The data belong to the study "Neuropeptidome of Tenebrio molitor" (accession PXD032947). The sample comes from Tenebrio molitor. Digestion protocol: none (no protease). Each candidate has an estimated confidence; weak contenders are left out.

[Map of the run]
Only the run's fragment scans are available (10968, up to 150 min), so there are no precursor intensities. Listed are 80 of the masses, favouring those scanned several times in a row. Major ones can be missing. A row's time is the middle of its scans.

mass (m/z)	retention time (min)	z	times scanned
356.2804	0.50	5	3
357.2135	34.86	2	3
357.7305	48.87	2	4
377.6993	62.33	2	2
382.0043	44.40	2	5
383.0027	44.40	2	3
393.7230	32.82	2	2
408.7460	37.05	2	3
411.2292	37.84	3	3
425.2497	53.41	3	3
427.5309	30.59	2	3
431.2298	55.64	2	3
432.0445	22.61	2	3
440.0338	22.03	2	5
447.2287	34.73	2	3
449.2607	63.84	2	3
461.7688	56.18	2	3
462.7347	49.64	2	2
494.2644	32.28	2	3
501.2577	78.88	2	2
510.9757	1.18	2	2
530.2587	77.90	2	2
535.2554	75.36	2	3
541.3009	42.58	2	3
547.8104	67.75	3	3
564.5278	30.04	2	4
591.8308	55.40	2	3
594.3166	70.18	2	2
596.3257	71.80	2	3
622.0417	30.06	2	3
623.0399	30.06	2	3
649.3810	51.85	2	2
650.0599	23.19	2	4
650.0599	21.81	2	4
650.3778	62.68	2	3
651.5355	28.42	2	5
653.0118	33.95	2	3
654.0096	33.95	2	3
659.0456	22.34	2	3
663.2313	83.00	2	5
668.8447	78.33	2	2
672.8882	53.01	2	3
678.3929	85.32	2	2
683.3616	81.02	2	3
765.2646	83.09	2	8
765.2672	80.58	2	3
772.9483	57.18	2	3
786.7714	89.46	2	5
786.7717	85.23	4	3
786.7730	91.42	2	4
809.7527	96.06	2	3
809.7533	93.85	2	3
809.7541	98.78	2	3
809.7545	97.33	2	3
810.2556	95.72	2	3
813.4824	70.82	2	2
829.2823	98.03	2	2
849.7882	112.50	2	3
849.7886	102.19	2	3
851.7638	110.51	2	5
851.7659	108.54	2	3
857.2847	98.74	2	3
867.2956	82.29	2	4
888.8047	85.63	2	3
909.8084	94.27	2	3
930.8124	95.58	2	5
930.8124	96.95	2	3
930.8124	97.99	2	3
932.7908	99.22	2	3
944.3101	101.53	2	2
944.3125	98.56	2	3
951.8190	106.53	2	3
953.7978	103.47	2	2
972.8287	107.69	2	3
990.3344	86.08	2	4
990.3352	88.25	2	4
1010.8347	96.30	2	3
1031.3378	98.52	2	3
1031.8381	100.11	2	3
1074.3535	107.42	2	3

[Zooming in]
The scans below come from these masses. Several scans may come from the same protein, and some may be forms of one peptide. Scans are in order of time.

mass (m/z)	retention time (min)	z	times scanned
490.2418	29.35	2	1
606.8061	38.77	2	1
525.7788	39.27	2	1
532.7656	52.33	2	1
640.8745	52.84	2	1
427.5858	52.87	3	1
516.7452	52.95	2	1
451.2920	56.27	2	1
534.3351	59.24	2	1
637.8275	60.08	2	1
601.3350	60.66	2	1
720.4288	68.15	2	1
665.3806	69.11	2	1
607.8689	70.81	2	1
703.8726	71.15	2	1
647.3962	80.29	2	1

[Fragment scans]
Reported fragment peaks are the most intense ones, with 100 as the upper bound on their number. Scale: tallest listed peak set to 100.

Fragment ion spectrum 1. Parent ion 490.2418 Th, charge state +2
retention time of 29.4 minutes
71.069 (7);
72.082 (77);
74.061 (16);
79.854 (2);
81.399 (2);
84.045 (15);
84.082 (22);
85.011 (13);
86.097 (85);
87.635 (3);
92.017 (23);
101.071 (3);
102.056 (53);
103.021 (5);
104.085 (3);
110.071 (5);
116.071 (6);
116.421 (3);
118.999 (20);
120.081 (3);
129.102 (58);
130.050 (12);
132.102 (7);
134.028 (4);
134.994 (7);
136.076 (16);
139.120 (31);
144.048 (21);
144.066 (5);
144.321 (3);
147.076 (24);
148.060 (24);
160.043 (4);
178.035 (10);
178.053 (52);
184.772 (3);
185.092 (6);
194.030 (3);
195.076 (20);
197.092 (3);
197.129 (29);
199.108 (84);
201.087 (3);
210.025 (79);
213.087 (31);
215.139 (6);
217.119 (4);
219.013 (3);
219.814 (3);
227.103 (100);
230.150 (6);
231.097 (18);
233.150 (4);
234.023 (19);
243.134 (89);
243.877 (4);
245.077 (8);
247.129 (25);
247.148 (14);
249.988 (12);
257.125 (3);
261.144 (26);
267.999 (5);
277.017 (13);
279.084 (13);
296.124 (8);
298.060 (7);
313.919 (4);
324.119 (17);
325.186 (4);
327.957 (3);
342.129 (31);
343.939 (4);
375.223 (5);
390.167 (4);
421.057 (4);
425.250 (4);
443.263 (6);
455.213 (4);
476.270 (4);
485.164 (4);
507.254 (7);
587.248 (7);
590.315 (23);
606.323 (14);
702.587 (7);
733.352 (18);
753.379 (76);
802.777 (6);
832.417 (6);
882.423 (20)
Assigned peaks: 72.082 imm V, 74.061 imm T, 84.045 imm E-H2O, 84.082 imm K-NH3, 102.056 imm E, 130.050 y1-H2O, 136.076 imm Y, 148.060 y1, 199.108 a2, 227.103 b2, 247.129 y2, 375.223 y3, 390.167 b3, 476.270 y4, 587.248 b6-H2O, 590.315 y6, 733.352 b7, 753.379 y7, 832.417 b8, 882.423 y8
Ranking:
- PEYGGTKVE | firm

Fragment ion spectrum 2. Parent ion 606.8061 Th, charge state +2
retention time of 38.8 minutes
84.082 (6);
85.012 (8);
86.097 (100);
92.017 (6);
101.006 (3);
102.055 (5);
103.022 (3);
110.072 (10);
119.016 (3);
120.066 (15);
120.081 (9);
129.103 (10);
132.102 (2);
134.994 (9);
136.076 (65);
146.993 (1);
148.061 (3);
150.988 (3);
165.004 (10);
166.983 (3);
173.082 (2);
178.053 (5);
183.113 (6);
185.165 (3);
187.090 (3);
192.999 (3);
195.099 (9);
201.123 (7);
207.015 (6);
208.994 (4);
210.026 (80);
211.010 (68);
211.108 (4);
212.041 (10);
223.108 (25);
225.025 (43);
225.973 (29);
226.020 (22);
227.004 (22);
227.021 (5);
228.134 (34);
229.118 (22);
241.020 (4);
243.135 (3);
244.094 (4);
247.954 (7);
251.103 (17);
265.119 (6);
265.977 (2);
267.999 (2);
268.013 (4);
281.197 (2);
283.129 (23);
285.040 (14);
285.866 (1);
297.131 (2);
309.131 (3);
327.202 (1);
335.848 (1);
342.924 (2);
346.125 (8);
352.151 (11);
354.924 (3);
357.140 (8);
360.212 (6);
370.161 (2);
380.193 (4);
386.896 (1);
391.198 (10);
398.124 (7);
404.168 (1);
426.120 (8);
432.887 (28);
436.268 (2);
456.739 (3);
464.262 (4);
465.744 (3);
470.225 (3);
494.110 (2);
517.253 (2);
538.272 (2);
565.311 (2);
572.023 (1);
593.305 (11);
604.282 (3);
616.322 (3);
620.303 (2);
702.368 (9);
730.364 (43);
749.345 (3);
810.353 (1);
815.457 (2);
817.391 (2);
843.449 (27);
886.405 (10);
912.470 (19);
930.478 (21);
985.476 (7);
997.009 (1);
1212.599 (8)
Assigned peaks: 86.097 imm L/I, 102.055 y1-H2O, 110.072 imm H, 120.066 y1, 136.076 imm Y, 211.108 b2-NH3, 228.134 b2, 265.119 y2-H2O, 283.129 y2, 327.202 b3, 352.151 y3-H2O, 370.161 y3, 380.193 int EHI, 404.168 int HEH, 436.268 a4, 456.739 b8-H2O++, 464.262 b4, 465.744 b8++, 517.253 int HEHI, 538.272 b9-H2O++, 565.311 a5, 593.305 b5, 620.303 y5, 702.368 a6, 730.364 b6, 749.345 y6, 815.457 a7, 843.449 b7, 886.405 y7, 912.470 b8-H2O, 930.478 b8, 985.476 y8, 1212.599 p
Ranking:
- LNVHEHISYT | firm

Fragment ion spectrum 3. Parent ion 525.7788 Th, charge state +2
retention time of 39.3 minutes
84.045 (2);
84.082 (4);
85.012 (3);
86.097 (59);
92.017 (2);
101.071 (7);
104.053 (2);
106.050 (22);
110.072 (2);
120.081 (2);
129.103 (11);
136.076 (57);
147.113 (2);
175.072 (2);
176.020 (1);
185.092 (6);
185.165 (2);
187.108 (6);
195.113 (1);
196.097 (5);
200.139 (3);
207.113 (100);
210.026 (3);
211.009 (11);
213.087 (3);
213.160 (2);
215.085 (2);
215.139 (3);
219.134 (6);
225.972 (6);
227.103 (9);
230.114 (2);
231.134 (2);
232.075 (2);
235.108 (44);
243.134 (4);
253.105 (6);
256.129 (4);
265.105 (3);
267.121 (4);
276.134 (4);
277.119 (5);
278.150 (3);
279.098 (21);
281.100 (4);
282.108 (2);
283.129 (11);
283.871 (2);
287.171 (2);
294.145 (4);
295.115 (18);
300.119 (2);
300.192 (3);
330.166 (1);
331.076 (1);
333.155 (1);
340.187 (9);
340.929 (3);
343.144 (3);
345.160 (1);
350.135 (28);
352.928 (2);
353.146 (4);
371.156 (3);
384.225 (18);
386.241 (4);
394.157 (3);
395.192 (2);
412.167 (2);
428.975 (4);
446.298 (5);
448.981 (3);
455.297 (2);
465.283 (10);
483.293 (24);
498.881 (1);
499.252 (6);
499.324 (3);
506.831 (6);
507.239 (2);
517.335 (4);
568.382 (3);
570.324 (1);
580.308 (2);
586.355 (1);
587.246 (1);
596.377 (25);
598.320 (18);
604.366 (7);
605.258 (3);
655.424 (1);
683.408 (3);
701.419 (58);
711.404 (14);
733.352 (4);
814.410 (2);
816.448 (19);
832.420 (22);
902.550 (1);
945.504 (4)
Assigned peaks: 84.082 imm K-NH3, 86.097 imm L/I, 106.050 y1, 136.076 imm Y, 185.092 int PS, 185.165 int VI-CO, 200.139 int AK, 207.113 a2, 213.087 int DP, 213.160 int VI, 219.134 y2, 235.108 b2, 256.129 int PSA, 279.098 int YD, 282.108 int DPS-H2O, 287.171 int SAK, 300.119 int DPS, 300.192 y3-H2O, 350.135 b3, 371.156 int DPSA, 384.225 int PSAK, 386.241 int SAKV, 446.298 y4, 483.293 int PSAKV, 499.324 y5-H2O, 517.335 y5, 586.355 y6-H2O, 587.246 b6-H2O, 596.377 int PSAKVI, 604.366 y6, 605.258 b6, 683.408 y7-H2O, 701.419 y7, 733.352 b7, 814.410 b8-H2O, 816.448 y8, 832.420 b8, 945.504 b9
Ranking:
- AYDPSAKVIS | firm

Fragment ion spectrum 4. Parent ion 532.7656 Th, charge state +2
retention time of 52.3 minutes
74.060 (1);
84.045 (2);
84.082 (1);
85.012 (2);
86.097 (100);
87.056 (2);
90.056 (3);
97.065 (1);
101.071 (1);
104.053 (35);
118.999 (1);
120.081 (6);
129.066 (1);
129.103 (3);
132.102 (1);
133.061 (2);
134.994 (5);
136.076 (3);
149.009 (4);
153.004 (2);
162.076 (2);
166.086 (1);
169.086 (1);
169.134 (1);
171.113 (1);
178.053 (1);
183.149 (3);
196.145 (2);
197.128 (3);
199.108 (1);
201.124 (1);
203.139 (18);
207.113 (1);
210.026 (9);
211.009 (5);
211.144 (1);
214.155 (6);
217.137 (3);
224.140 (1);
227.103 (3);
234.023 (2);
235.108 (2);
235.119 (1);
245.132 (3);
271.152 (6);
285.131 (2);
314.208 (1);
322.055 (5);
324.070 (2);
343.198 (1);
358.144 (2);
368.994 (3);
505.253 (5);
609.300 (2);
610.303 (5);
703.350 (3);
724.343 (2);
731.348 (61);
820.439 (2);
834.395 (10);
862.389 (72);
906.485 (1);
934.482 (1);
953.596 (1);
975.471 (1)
Assigned peaks: 84.045 imm E-H2O, 86.097 imm L/I, 87.056 a1, 90.056 y1, 104.053 imm M, 120.081 imm F, 199.108 int PE-CO, 203.139 y2, 207.113 int FS-CO, 217.137 int ML-CO, 227.103 int PE, 235.108 int FS, 245.132 int ML, 271.152 b2, 358.144 int PEM, 505.253 b4, 703.350 a6, 731.348 b6, 834.395 a7, 862.389 b7, 975.471 b8
Ranking:
- NRFSPEMLA | good

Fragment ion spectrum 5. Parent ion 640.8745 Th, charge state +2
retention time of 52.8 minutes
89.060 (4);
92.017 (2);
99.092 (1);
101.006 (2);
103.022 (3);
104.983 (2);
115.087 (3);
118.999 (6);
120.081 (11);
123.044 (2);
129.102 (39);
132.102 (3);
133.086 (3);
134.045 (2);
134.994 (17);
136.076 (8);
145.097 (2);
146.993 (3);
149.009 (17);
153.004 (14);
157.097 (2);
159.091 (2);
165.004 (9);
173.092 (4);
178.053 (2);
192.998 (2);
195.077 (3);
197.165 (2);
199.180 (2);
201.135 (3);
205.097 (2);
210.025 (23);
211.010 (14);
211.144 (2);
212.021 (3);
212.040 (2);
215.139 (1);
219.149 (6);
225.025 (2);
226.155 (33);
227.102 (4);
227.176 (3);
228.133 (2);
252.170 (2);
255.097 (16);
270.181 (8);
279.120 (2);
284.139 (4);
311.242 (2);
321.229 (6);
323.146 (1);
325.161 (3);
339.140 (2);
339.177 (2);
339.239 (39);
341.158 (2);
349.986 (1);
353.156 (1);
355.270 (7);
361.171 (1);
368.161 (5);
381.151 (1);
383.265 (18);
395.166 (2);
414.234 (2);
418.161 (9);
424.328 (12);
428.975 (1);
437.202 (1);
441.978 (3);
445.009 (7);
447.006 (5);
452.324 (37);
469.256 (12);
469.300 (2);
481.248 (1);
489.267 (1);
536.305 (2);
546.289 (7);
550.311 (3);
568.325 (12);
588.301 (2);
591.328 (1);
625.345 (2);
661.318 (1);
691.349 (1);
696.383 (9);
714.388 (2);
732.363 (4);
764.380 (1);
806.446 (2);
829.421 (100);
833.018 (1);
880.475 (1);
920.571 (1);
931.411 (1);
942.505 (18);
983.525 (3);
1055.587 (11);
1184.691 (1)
Assigned peaks: 134.045 y1, 159.091 imm W, 226.155 b2, 228.133 int VGA, 311.242 a3, 321.229 b3-H2O, 339.239 b3, 355.270 int KII, 361.171 y4, 424.328 a4, 452.324 b4, 469.256 int PWGK, 489.267 y5, 546.289 y6, 568.325 int PWGKV, 625.345 int PWGKVG, 732.363 y7, 829.421 y8, 920.571 b8, 942.505 y9, 1055.587 y10
Ranking:
- PKIIPWGKVGAD | firm

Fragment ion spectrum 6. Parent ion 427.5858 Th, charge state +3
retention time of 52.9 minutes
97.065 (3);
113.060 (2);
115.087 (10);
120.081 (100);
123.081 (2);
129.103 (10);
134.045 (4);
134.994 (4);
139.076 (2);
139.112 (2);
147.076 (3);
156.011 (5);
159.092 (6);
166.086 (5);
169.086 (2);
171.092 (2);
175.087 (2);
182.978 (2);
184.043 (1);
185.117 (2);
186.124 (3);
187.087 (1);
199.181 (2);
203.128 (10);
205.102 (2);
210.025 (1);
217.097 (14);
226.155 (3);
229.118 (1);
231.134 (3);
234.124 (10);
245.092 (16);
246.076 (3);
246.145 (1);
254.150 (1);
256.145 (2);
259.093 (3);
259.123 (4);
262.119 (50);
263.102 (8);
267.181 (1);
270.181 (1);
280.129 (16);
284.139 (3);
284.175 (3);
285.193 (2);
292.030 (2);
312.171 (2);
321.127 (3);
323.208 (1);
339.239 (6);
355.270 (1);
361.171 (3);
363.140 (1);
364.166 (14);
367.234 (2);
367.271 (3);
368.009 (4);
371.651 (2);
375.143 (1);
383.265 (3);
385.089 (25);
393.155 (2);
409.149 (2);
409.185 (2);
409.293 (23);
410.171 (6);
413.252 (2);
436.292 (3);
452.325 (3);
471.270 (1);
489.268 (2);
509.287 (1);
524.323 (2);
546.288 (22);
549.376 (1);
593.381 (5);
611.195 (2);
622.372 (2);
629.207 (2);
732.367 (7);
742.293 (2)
The same neutral mass as scan 5, at another charge and at about the same time. Recurring here: that scan's b2, b3, b4, y1, y4, y5, y6 and y7.
Assigned peaks: 134.045 y1, 159.092 imm W, 226.155 b2, 339.239 b3, 361.171 y4, 452.325 b4, 489.268 y5, 546.288 y6, 549.376 b5, 732.367 y7
Ranking:
- PKIIPWGKVGAD | good

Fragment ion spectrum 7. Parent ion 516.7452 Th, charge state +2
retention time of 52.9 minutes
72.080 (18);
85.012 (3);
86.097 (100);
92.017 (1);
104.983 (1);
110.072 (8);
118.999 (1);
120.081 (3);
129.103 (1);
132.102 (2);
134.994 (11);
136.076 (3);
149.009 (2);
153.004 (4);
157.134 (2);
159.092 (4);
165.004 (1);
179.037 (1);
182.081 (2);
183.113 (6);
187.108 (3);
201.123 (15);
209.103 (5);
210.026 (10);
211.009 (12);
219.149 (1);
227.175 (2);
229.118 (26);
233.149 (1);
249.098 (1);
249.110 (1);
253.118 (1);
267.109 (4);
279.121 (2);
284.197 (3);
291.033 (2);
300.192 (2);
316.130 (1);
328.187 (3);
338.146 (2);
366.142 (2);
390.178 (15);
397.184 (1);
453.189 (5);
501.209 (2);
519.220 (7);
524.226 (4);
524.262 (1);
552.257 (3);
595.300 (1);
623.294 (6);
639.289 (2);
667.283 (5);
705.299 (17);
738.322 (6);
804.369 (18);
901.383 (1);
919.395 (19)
Assigned peaks: 72.080 imm V, 86.097 imm L/I, 110.072 imm H, 136.076 imm Y, 159.092 imm W, 182.081 y1, 201.123 a2, 209.103 int HA, 229.118 b2, 249.098 int EH-H2O, 253.118 y2, 267.109 int EH, 300.192 a3, 316.130 int WE, 328.187 b3, 338.146 int EHA, 390.178 y3, 453.189 int WEH, 501.209 y4-H2O, 519.220 y4, 524.226 int WEHA, 552.257 int VWEH, 705.299 y5, 804.369 y6, 901.383 y7-H2O, 919.395 y7
Ranking:
- IDVWEHAY | firm

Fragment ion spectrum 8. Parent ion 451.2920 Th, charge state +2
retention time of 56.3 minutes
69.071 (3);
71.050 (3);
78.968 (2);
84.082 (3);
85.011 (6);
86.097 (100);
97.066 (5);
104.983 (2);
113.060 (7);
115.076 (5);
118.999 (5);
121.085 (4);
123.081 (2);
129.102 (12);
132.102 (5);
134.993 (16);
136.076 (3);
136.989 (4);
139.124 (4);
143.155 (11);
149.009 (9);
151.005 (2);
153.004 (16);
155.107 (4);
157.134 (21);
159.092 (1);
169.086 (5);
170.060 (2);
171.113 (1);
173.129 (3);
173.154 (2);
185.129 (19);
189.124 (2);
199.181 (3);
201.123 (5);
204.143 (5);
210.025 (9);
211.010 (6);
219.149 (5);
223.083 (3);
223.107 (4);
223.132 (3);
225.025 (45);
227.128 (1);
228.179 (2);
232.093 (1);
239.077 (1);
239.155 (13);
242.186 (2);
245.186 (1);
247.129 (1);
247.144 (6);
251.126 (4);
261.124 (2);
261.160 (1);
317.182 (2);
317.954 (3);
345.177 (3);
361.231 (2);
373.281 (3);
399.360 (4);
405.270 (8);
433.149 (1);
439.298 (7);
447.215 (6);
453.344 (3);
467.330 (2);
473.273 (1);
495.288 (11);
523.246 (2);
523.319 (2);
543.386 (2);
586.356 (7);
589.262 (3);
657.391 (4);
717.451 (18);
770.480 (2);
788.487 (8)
Assigned peaks: 84.082 imm K-NH3, 86.097 imm L/I, 132.102 y1, 157.134 a2, 185.129 b2, 232.093 int SSG, 245.186 y2, 345.177 int SSGL, 373.281 y3, 543.386 y5, 657.391 b7, 717.451 y7, 770.480 b8, 788.487 y8
Ranking:
- IASSGLKIL | firm

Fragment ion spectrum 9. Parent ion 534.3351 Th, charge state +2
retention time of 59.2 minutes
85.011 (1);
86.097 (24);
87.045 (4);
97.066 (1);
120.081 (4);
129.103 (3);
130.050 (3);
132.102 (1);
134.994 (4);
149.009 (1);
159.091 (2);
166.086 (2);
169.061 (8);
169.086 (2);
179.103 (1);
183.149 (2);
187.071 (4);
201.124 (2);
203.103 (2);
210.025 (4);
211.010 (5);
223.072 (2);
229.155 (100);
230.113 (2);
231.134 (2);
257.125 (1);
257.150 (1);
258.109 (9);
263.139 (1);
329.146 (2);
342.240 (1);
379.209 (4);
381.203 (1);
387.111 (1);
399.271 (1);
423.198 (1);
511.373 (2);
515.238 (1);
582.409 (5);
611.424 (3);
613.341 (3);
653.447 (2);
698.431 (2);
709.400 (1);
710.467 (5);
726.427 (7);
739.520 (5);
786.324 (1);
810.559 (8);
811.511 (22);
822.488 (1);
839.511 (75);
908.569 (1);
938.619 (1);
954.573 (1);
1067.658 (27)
Assigned peaks: 86.097 imm L/I, 130.050 b1, 132.102 y1, 169.061 b2-H2O, 187.071 b2, 229.155 y2, 230.113 a3, 258.109 b3, 329.146 b4, 342.240 y3, 511.373 int KRLI, 611.424 y5, 613.341 b6, 698.431 a7, 709.400 b7-NH3, 726.427 b7, 739.520 y6, 810.559 y7, 811.511 a8, 822.488 b8-NH3, 839.511 b8, 938.619 y9, 1067.658 p
Ranking:
- [Acetyl]-SGAAKRLIPL | firm

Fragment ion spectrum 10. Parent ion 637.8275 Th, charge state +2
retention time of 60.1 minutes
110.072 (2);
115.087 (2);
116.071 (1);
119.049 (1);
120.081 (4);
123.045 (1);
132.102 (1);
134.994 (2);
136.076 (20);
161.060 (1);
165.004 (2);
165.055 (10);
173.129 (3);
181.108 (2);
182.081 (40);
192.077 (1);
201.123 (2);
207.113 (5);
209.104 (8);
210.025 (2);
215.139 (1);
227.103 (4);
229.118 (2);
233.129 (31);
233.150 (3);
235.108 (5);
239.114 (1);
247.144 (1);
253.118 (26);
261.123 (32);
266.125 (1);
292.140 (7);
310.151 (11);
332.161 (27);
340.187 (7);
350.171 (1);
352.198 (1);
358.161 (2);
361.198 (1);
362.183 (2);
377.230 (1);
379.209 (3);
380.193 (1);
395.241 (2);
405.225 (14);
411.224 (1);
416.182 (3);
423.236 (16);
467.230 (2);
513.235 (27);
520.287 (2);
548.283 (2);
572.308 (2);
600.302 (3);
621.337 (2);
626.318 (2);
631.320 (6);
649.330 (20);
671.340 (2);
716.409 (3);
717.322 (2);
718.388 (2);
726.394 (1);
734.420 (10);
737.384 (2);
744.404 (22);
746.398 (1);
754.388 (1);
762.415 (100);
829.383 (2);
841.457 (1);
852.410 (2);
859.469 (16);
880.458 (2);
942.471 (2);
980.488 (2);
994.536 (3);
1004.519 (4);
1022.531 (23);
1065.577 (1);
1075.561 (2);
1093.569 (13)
Assigned peaks: 110.072 imm H, 136.076 imm Y, 181.108 a2, 182.081 y1, 209.104 b2, 215.139 int TL, 227.103 int PE, 233.129 int PY-CO, 235.108 y2-H2O, 239.114 int HT, 253.118 y2, 261.123 int PY, 292.140 b3-H2O, 310.151 b3, 332.161 int PYA, 340.187 int LPE, 352.198 int HTL, 395.241 a4, 405.225 b4-H2O, 416.182 y3, 423.236 b4, 513.235 y4, 520.287 b5, 600.302 int PELPY, 621.337 a6, 626.318 y5, 631.320 b6-H2O, 649.330 b6, 671.340 int PELPYA, 734.420 a7, 744.404 b7-H2O, 762.415 b7, 841.457 b8-H2O, 852.410 y7, 859.469 b8, 994.536 a9, 1004.519 b9-H2O, 1022.531 b9, 1065.577 a10, 1075.561 b10-H2O, 1093.569 b10
Ranking:
- AHTLPELPYAY | firm

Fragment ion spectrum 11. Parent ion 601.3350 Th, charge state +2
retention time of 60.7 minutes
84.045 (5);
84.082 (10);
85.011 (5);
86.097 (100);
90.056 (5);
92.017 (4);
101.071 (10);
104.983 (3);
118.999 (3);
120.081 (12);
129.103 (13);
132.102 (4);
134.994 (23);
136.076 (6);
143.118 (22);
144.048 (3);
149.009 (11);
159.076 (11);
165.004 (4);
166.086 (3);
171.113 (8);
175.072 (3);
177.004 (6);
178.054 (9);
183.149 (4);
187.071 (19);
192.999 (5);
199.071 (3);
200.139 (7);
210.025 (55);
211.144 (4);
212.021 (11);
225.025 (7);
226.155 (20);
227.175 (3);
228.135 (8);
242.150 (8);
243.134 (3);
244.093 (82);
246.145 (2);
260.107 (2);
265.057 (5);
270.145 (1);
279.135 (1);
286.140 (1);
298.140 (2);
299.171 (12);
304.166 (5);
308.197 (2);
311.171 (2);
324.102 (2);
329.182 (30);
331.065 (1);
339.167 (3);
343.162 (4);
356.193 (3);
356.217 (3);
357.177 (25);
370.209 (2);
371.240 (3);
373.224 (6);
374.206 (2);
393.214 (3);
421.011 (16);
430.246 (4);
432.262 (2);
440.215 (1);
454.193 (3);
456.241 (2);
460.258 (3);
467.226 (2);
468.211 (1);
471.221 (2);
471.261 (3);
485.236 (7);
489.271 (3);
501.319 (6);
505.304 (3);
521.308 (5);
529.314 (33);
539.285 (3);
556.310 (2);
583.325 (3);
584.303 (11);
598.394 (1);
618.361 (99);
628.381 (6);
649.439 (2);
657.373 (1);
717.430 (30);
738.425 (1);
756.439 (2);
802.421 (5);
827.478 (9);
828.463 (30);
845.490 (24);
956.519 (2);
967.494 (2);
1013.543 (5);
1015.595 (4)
Assigned peaks: 84.045 imm Q-NH3, 84.082 imm K-NH3, 86.097 imm L/I, 90.056 y1, 101.071 imm Q, 120.081 imm F, 159.076 a2, 171.113 y2-H2O, 187.071 b2, 226.155 int PK, 228.135 y3-H2O, 242.150 int IQ, 244.093 b3, 246.145 y3, 299.171 int GIQ, 304.166 int FGV, 329.182 a4, 339.167 b4-H2O, 357.177 b4, 370.209 int AGIQ, 373.224 int PKF, 393.214 y4, 430.246 int PKFG, 432.262 int KFGV, 467.226 b5-H2O, 468.211 b5-NH3, 485.236 b5, 521.308 y5, 529.314 int PKFGV, 556.310 a6, 584.303 b6, 618.361 y6, 717.430 y7, 828.463 y8-NH3, 845.490 y8, 956.519 b9, 1013.543 b10, 1015.595 y10
Ranking:
- DAGIQVPKFGVA | firm

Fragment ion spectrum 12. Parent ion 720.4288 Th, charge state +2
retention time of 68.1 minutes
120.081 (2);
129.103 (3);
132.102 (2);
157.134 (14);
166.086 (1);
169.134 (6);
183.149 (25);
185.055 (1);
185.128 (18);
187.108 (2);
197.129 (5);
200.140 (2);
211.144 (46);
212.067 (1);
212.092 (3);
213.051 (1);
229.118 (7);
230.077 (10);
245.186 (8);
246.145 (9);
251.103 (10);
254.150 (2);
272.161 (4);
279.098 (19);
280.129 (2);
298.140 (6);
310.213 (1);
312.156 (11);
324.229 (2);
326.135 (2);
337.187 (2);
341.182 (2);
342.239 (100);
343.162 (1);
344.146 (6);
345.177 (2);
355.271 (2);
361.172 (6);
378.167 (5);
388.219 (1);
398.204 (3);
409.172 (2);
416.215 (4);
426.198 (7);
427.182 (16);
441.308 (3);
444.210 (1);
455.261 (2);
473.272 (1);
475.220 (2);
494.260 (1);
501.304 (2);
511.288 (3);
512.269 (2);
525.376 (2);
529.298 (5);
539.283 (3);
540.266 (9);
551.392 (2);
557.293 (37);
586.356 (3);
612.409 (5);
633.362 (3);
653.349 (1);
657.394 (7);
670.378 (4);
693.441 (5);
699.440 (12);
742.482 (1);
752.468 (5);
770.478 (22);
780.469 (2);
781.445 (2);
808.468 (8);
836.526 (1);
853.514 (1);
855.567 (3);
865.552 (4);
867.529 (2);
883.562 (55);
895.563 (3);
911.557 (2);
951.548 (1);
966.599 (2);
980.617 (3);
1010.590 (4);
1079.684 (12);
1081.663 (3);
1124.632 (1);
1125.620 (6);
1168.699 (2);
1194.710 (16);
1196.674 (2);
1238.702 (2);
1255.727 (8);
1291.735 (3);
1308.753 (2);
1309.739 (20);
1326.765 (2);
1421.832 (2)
Against scan 8, the neutral mass is about 538.27 Da heavier. The peaks in common include that scan's b2, b7, b8 and y1. Shifted by that mass: scan 8's y3 to 911.557 (y8 here), y5 to 1081.663 (y10 here), y7 to 1255.727 (y12 here), y8 to 1326.765 (y13 here).
Assigned peaks: 132.102 y1, 157.134 a2, 169.134 int PV-CO, 183.149 int LP-CO, 185.128 b2, 197.129 int PV, 211.144 int LP, 229.118 y2-NH3, 230.077 int DN, 246.145 y2, 254.150 b3-H2O, 272.161 b3, 310.213 int LPV, 312.156 int PVD, 324.229 int ILP, 341.182 b4-H2O, 343.162 y3-H2O, 344.146 y3-NH3, 345.177 int SSGL, 355.271 int LKI, 361.172 y3, 388.219 a5, 398.204 b5-H2O, 416.215 b5, 426.198 int PVDN, 501.304 a6, 511.288 b6-H2O, 529.298 b6, 539.283 y5-H2O, 540.266 y5-NH3, 557.293 y5, 653.349 y6-NH3, 657.394 b7, 670.378 y6, 742.482 a8, 752.468 b8-H2O, 770.478 b8, 855.567 a9, 865.552 b9-H2O, 883.562 b9, 911.557 y8, 980.617 b10, 1079.684 b11, 1081.663 y10, 1168.699 y11, 1194.710 b12, 1238.702 y12-NH3, 1255.727 y12, 1291.735 b13-NH3, 1308.753 b13, 1309.739 y13-NH3, 1326.765 y13
Ranking:
- IASSGLKILPVDNL | firm

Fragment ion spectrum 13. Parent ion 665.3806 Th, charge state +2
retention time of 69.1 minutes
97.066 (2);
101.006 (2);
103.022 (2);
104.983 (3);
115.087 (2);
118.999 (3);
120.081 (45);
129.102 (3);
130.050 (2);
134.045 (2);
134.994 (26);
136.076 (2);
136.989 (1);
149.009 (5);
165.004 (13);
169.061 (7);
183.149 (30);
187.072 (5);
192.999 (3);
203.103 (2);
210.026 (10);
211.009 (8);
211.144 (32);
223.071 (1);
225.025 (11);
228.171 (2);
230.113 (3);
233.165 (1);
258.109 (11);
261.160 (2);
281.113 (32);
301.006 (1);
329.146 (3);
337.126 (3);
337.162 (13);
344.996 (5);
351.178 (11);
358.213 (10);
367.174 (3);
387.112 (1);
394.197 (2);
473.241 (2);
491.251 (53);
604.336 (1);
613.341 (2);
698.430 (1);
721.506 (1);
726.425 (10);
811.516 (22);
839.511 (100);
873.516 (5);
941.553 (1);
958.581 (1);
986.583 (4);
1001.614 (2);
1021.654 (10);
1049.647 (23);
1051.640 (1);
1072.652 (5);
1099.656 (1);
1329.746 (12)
Compared with scan 9, this peptide measures about 262.09 Da heavier. Recurring here: scan 9's b1, b2, b3, b4, b6, b7 and b8. Shifted by that mass: scan 9's y1 to 394.197 (y3 here), y2 to 491.251 (y4 here), y3 to 604.336 (y5 here), y5 to 873.516 (y7 here), y6 to 1001.614 (y8 here).
Assigned peaks: 120.081 imm F, 130.050 b1, 134.045 y1, 169.061 b2-H2O, 183.149 int IP-CO, 187.072 b2, 211.144 int IP, 230.113 a3, 233.165 int LF-CO, 258.109 b3, 261.160 int LF, 281.113 y2, 329.146 b4, 358.213 int PLF, 394.197 y3, 473.241 y4-H2O, 491.251 y4, 604.336 y5, 613.341 b6, 698.430 a7, 726.425 b7, 811.516 a8, 839.511 b8, 873.516 y7, 1001.614 y8, 1021.654 a10, 1049.647 b10, 1072.652 y9, 1329.746 p
Ranking:
- [Acetyl]-SGAAKRLIPLFD | firm

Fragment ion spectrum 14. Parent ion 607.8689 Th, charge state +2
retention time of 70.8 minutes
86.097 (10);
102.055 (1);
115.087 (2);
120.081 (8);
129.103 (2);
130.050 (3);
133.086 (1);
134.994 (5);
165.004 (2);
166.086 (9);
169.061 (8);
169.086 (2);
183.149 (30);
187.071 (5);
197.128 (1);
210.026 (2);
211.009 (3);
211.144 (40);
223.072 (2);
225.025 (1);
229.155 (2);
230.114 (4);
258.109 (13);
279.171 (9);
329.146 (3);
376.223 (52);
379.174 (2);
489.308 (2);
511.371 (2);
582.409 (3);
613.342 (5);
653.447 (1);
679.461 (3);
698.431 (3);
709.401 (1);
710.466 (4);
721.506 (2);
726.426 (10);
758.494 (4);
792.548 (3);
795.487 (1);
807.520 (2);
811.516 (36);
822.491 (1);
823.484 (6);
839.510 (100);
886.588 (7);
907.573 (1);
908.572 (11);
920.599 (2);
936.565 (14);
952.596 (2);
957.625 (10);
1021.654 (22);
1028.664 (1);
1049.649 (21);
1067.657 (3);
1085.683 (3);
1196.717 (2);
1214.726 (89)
Compared with scan 13, the neutral mass is about 115.02 Da lighter. The peaks in common include that scan's b1, b2, b3, b4, b6, b7, b8 and b10. Shifted by that mass: that scan's y2 to 166.086 (y1 here), y3 to 279.171 (y2 here), y4 to 376.223 (y3 here), y5 to 489.308 (y4 here), y7 to 758.494 (y6 here).
Assigned peaks: 86.097 imm L/I, 102.055 a1, 120.081 imm F, 130.050 b1, 166.086 y1, 169.061 b2-H2O, 183.149 int IP-CO, 187.071 b2, 211.144 int IP, 230.114 a3, 258.109 b3, 279.171 y2, 329.146 b4, 376.223 y3, 489.308 y4, 511.371 int KRLI, 613.342 b6, 698.431 a7, 709.401 b7-NH3, 726.426 b7, 758.494 y6, 811.516 a8, 822.491 b8-NH3, 839.510 b8, 886.588 y7, 908.572 a9, 936.565 b9, 957.625 y8, 1021.654 a10, 1028.664 y9, 1049.649 b10, 1085.683 y10, 1214.726 p
Ranking:
- [Acetyl]-SGAAKRLIPLF | firm

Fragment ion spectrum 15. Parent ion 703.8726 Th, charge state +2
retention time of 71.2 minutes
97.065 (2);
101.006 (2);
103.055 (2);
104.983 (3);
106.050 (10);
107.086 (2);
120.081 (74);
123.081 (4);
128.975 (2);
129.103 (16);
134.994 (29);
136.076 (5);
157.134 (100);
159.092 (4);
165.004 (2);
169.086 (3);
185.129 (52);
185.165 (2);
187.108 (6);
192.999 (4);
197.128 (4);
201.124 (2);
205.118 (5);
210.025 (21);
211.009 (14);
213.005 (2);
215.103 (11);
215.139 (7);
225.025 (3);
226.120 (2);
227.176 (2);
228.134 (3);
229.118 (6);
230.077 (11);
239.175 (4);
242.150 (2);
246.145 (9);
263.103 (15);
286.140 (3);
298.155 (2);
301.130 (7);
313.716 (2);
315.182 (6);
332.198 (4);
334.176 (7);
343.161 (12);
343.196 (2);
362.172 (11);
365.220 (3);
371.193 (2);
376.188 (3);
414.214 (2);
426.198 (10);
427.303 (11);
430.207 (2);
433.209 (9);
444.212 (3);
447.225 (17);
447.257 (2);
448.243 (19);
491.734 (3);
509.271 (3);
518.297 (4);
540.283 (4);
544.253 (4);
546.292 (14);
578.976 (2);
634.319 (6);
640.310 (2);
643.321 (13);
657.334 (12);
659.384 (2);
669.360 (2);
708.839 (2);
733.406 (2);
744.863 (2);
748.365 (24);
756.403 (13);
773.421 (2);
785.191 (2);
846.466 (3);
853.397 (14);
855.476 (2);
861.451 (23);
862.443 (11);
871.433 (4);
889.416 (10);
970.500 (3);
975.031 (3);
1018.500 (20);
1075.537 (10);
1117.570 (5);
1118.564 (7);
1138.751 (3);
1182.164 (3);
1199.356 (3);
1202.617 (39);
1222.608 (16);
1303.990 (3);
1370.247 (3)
Assigned peaks: 106.050 y1, 120.081 imm F, 157.134 a2, 159.092 imm W, 185.129 b2, 187.108 y2-H2O, 205.118 y2, 215.103 int DV, 228.134 int IN, 263.103 int FD, 301.130 int NW, 315.182 int WK, 332.198 b3, 343.196 int KDV, 362.172 int FDV, 376.188 int IFD, 414.214 int INW, 430.207 int WKD, 447.225 b4, 448.243 y4, 518.297 a5, 544.253 int NWKD, 546.292 b5, 634.319 y5, 659.384 b6, 748.365 y6, 756.403 b7-NH3, 773.421 b7, 861.451 y7, 1075.537 y9, 1202.617 b10, 1222.608 y10
Ranking:
- AIFDVINWKDVS | firm

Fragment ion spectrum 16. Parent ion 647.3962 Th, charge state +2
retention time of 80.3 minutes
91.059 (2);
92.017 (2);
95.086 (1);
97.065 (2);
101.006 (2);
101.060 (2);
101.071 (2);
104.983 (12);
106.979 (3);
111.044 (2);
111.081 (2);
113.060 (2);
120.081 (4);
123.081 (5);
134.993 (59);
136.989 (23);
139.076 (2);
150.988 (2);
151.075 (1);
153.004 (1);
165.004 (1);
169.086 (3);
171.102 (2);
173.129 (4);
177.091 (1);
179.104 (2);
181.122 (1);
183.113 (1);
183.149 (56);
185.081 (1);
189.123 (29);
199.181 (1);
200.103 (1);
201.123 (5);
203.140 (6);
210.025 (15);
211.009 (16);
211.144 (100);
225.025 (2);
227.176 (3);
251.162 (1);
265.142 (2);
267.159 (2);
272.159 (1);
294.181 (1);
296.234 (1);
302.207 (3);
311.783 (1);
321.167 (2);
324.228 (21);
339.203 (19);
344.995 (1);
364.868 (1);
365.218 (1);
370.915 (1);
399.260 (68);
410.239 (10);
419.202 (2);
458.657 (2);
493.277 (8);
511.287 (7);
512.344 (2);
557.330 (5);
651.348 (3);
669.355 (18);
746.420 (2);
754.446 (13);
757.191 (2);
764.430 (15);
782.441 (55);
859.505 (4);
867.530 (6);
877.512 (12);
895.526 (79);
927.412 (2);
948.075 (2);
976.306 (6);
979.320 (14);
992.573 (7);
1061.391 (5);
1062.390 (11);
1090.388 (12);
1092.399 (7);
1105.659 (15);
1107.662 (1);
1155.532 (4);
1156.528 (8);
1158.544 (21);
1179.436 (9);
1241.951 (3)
Assigned peaks: 101.071 imm Q, 183.149 a2, 189.123 y2, 199.181 int LI-CO, 200.103 int QA, 211.144 b2, 227.176 int LI, 272.159 int TGL, 302.207 y3, 324.228 int LIP, 339.203 b3, 399.260 y4, 410.239 b4, 493.277 b5-H2O, 511.287 b5, 512.344 y5, 651.348 b7-H2O, 669.355 b7, 754.446 a8, 764.430 b8-H2O, 782.441 b8, 867.530 a9, 877.512 b9-H2O, 895.526 b9, 992.573 b10, 1105.659 b11
Ranking:
- PLQATTGLIPLLG | firm

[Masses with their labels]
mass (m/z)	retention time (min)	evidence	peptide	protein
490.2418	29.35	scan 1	PEYGGTKVE	10 kDa heat shock protein, mitochondrial (A0A8J6HKD6)
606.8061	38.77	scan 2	LNVHEHISYT	Succinate--CoA ligase [ADP-forming] subunit beta, mitochondrial (A0A8J6H725)
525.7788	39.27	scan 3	AYDPSAKVIS	glyceraldehyde-3-phosphate dehydrogenase (phosphorylating) (A0A8J6HIR4)
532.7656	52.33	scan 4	NRFSPEMLA	Peptidase S1 domain-containing protein (A0A8J6HGP7)
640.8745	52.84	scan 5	PKIIPWGKVGAD	glyceraldehyde-3-phosphate dehydrogenase (phosphorylating) (A0A8J6HIR4)
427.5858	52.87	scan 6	PKIIPWGKVGAD	glyceraldehyde-3-phosphate dehydrogenase (phosphorylating) (A0A8J6HIR4)
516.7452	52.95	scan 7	IDVWEHAY	peptidylprolyl isomerase (A0A8J6LEY9)
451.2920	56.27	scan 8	IASSGLKIL	Succinate--CoA ligase [ADP-forming] subunit beta, mitochondrial (A0A8J6H725)
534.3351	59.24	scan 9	[Acetyl]-SGAAKRLIPL	10 kDa heat shock protein, mitochondrial (A0A8J6HKD6)
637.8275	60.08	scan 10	AHTLPELPYAY	peptidylprolyl isomerase (A0A8J6LEY9)
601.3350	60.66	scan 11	DAGIQVPKFGVA	Succinate--CoA ligase [ADP-forming] subunit beta, mitochondrial (A0A8J6H725)
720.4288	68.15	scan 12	IASSGLKILPVDNL	Succinate--CoA ligase [ADP-forming] subunit beta, mitochondrial (A0A8J6H725)
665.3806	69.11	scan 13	[Acetyl]-SGAAKRLIPLFD	10 kDa heat shock protein, mitochondrial (A0A8J6HKD6)
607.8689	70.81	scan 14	[Acetyl]-SGAAKRLIPLF	10 kDa heat shock protein, mitochondrial (A0A8J6HKD6)
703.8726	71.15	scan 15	AIFDVINWKDVS	peptidylprolyl isomerase (A0A8J6LEY9)
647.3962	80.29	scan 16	PLQATTGLIPLLG	peptidylprolyl isomerase (A0A8J6LEY9)

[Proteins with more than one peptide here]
- Scans 1, 9, 13 and 14: 4 peptides of 10 kDa heat shock protein, mitochondrial (GEV33_006505, A0A8J6HKD6). These scans cover residues 2-13 and 73-81 of its 182 residues.
- Scans 2, 8, 11 and 12: 4 peptides of Succinate--CoA ligase [ADP-forming] subunit beta, mitochondrial (GEV33_013724, A0A8J6H725). These scans cover residues 40-49, 53-64 and 406-419 of its 1164 residues.
- Scans 3, 5 and 6: 2 peptides of glyceraldehyde-3-phosphate dehydrogenase (phosphorylating) (GEV33_007948, A0A8J6HIR4). These scans cover residues 267-278 and 324-333 of its 1456 residues.
- Scans 7, 10, 15 and 16: 4 peptides of peptidylprolyl isomerase (GEV33_012544, A0A8J6LEY9). These scans cover residues 261-271, 404-424 and 438-449 of its 458 residues.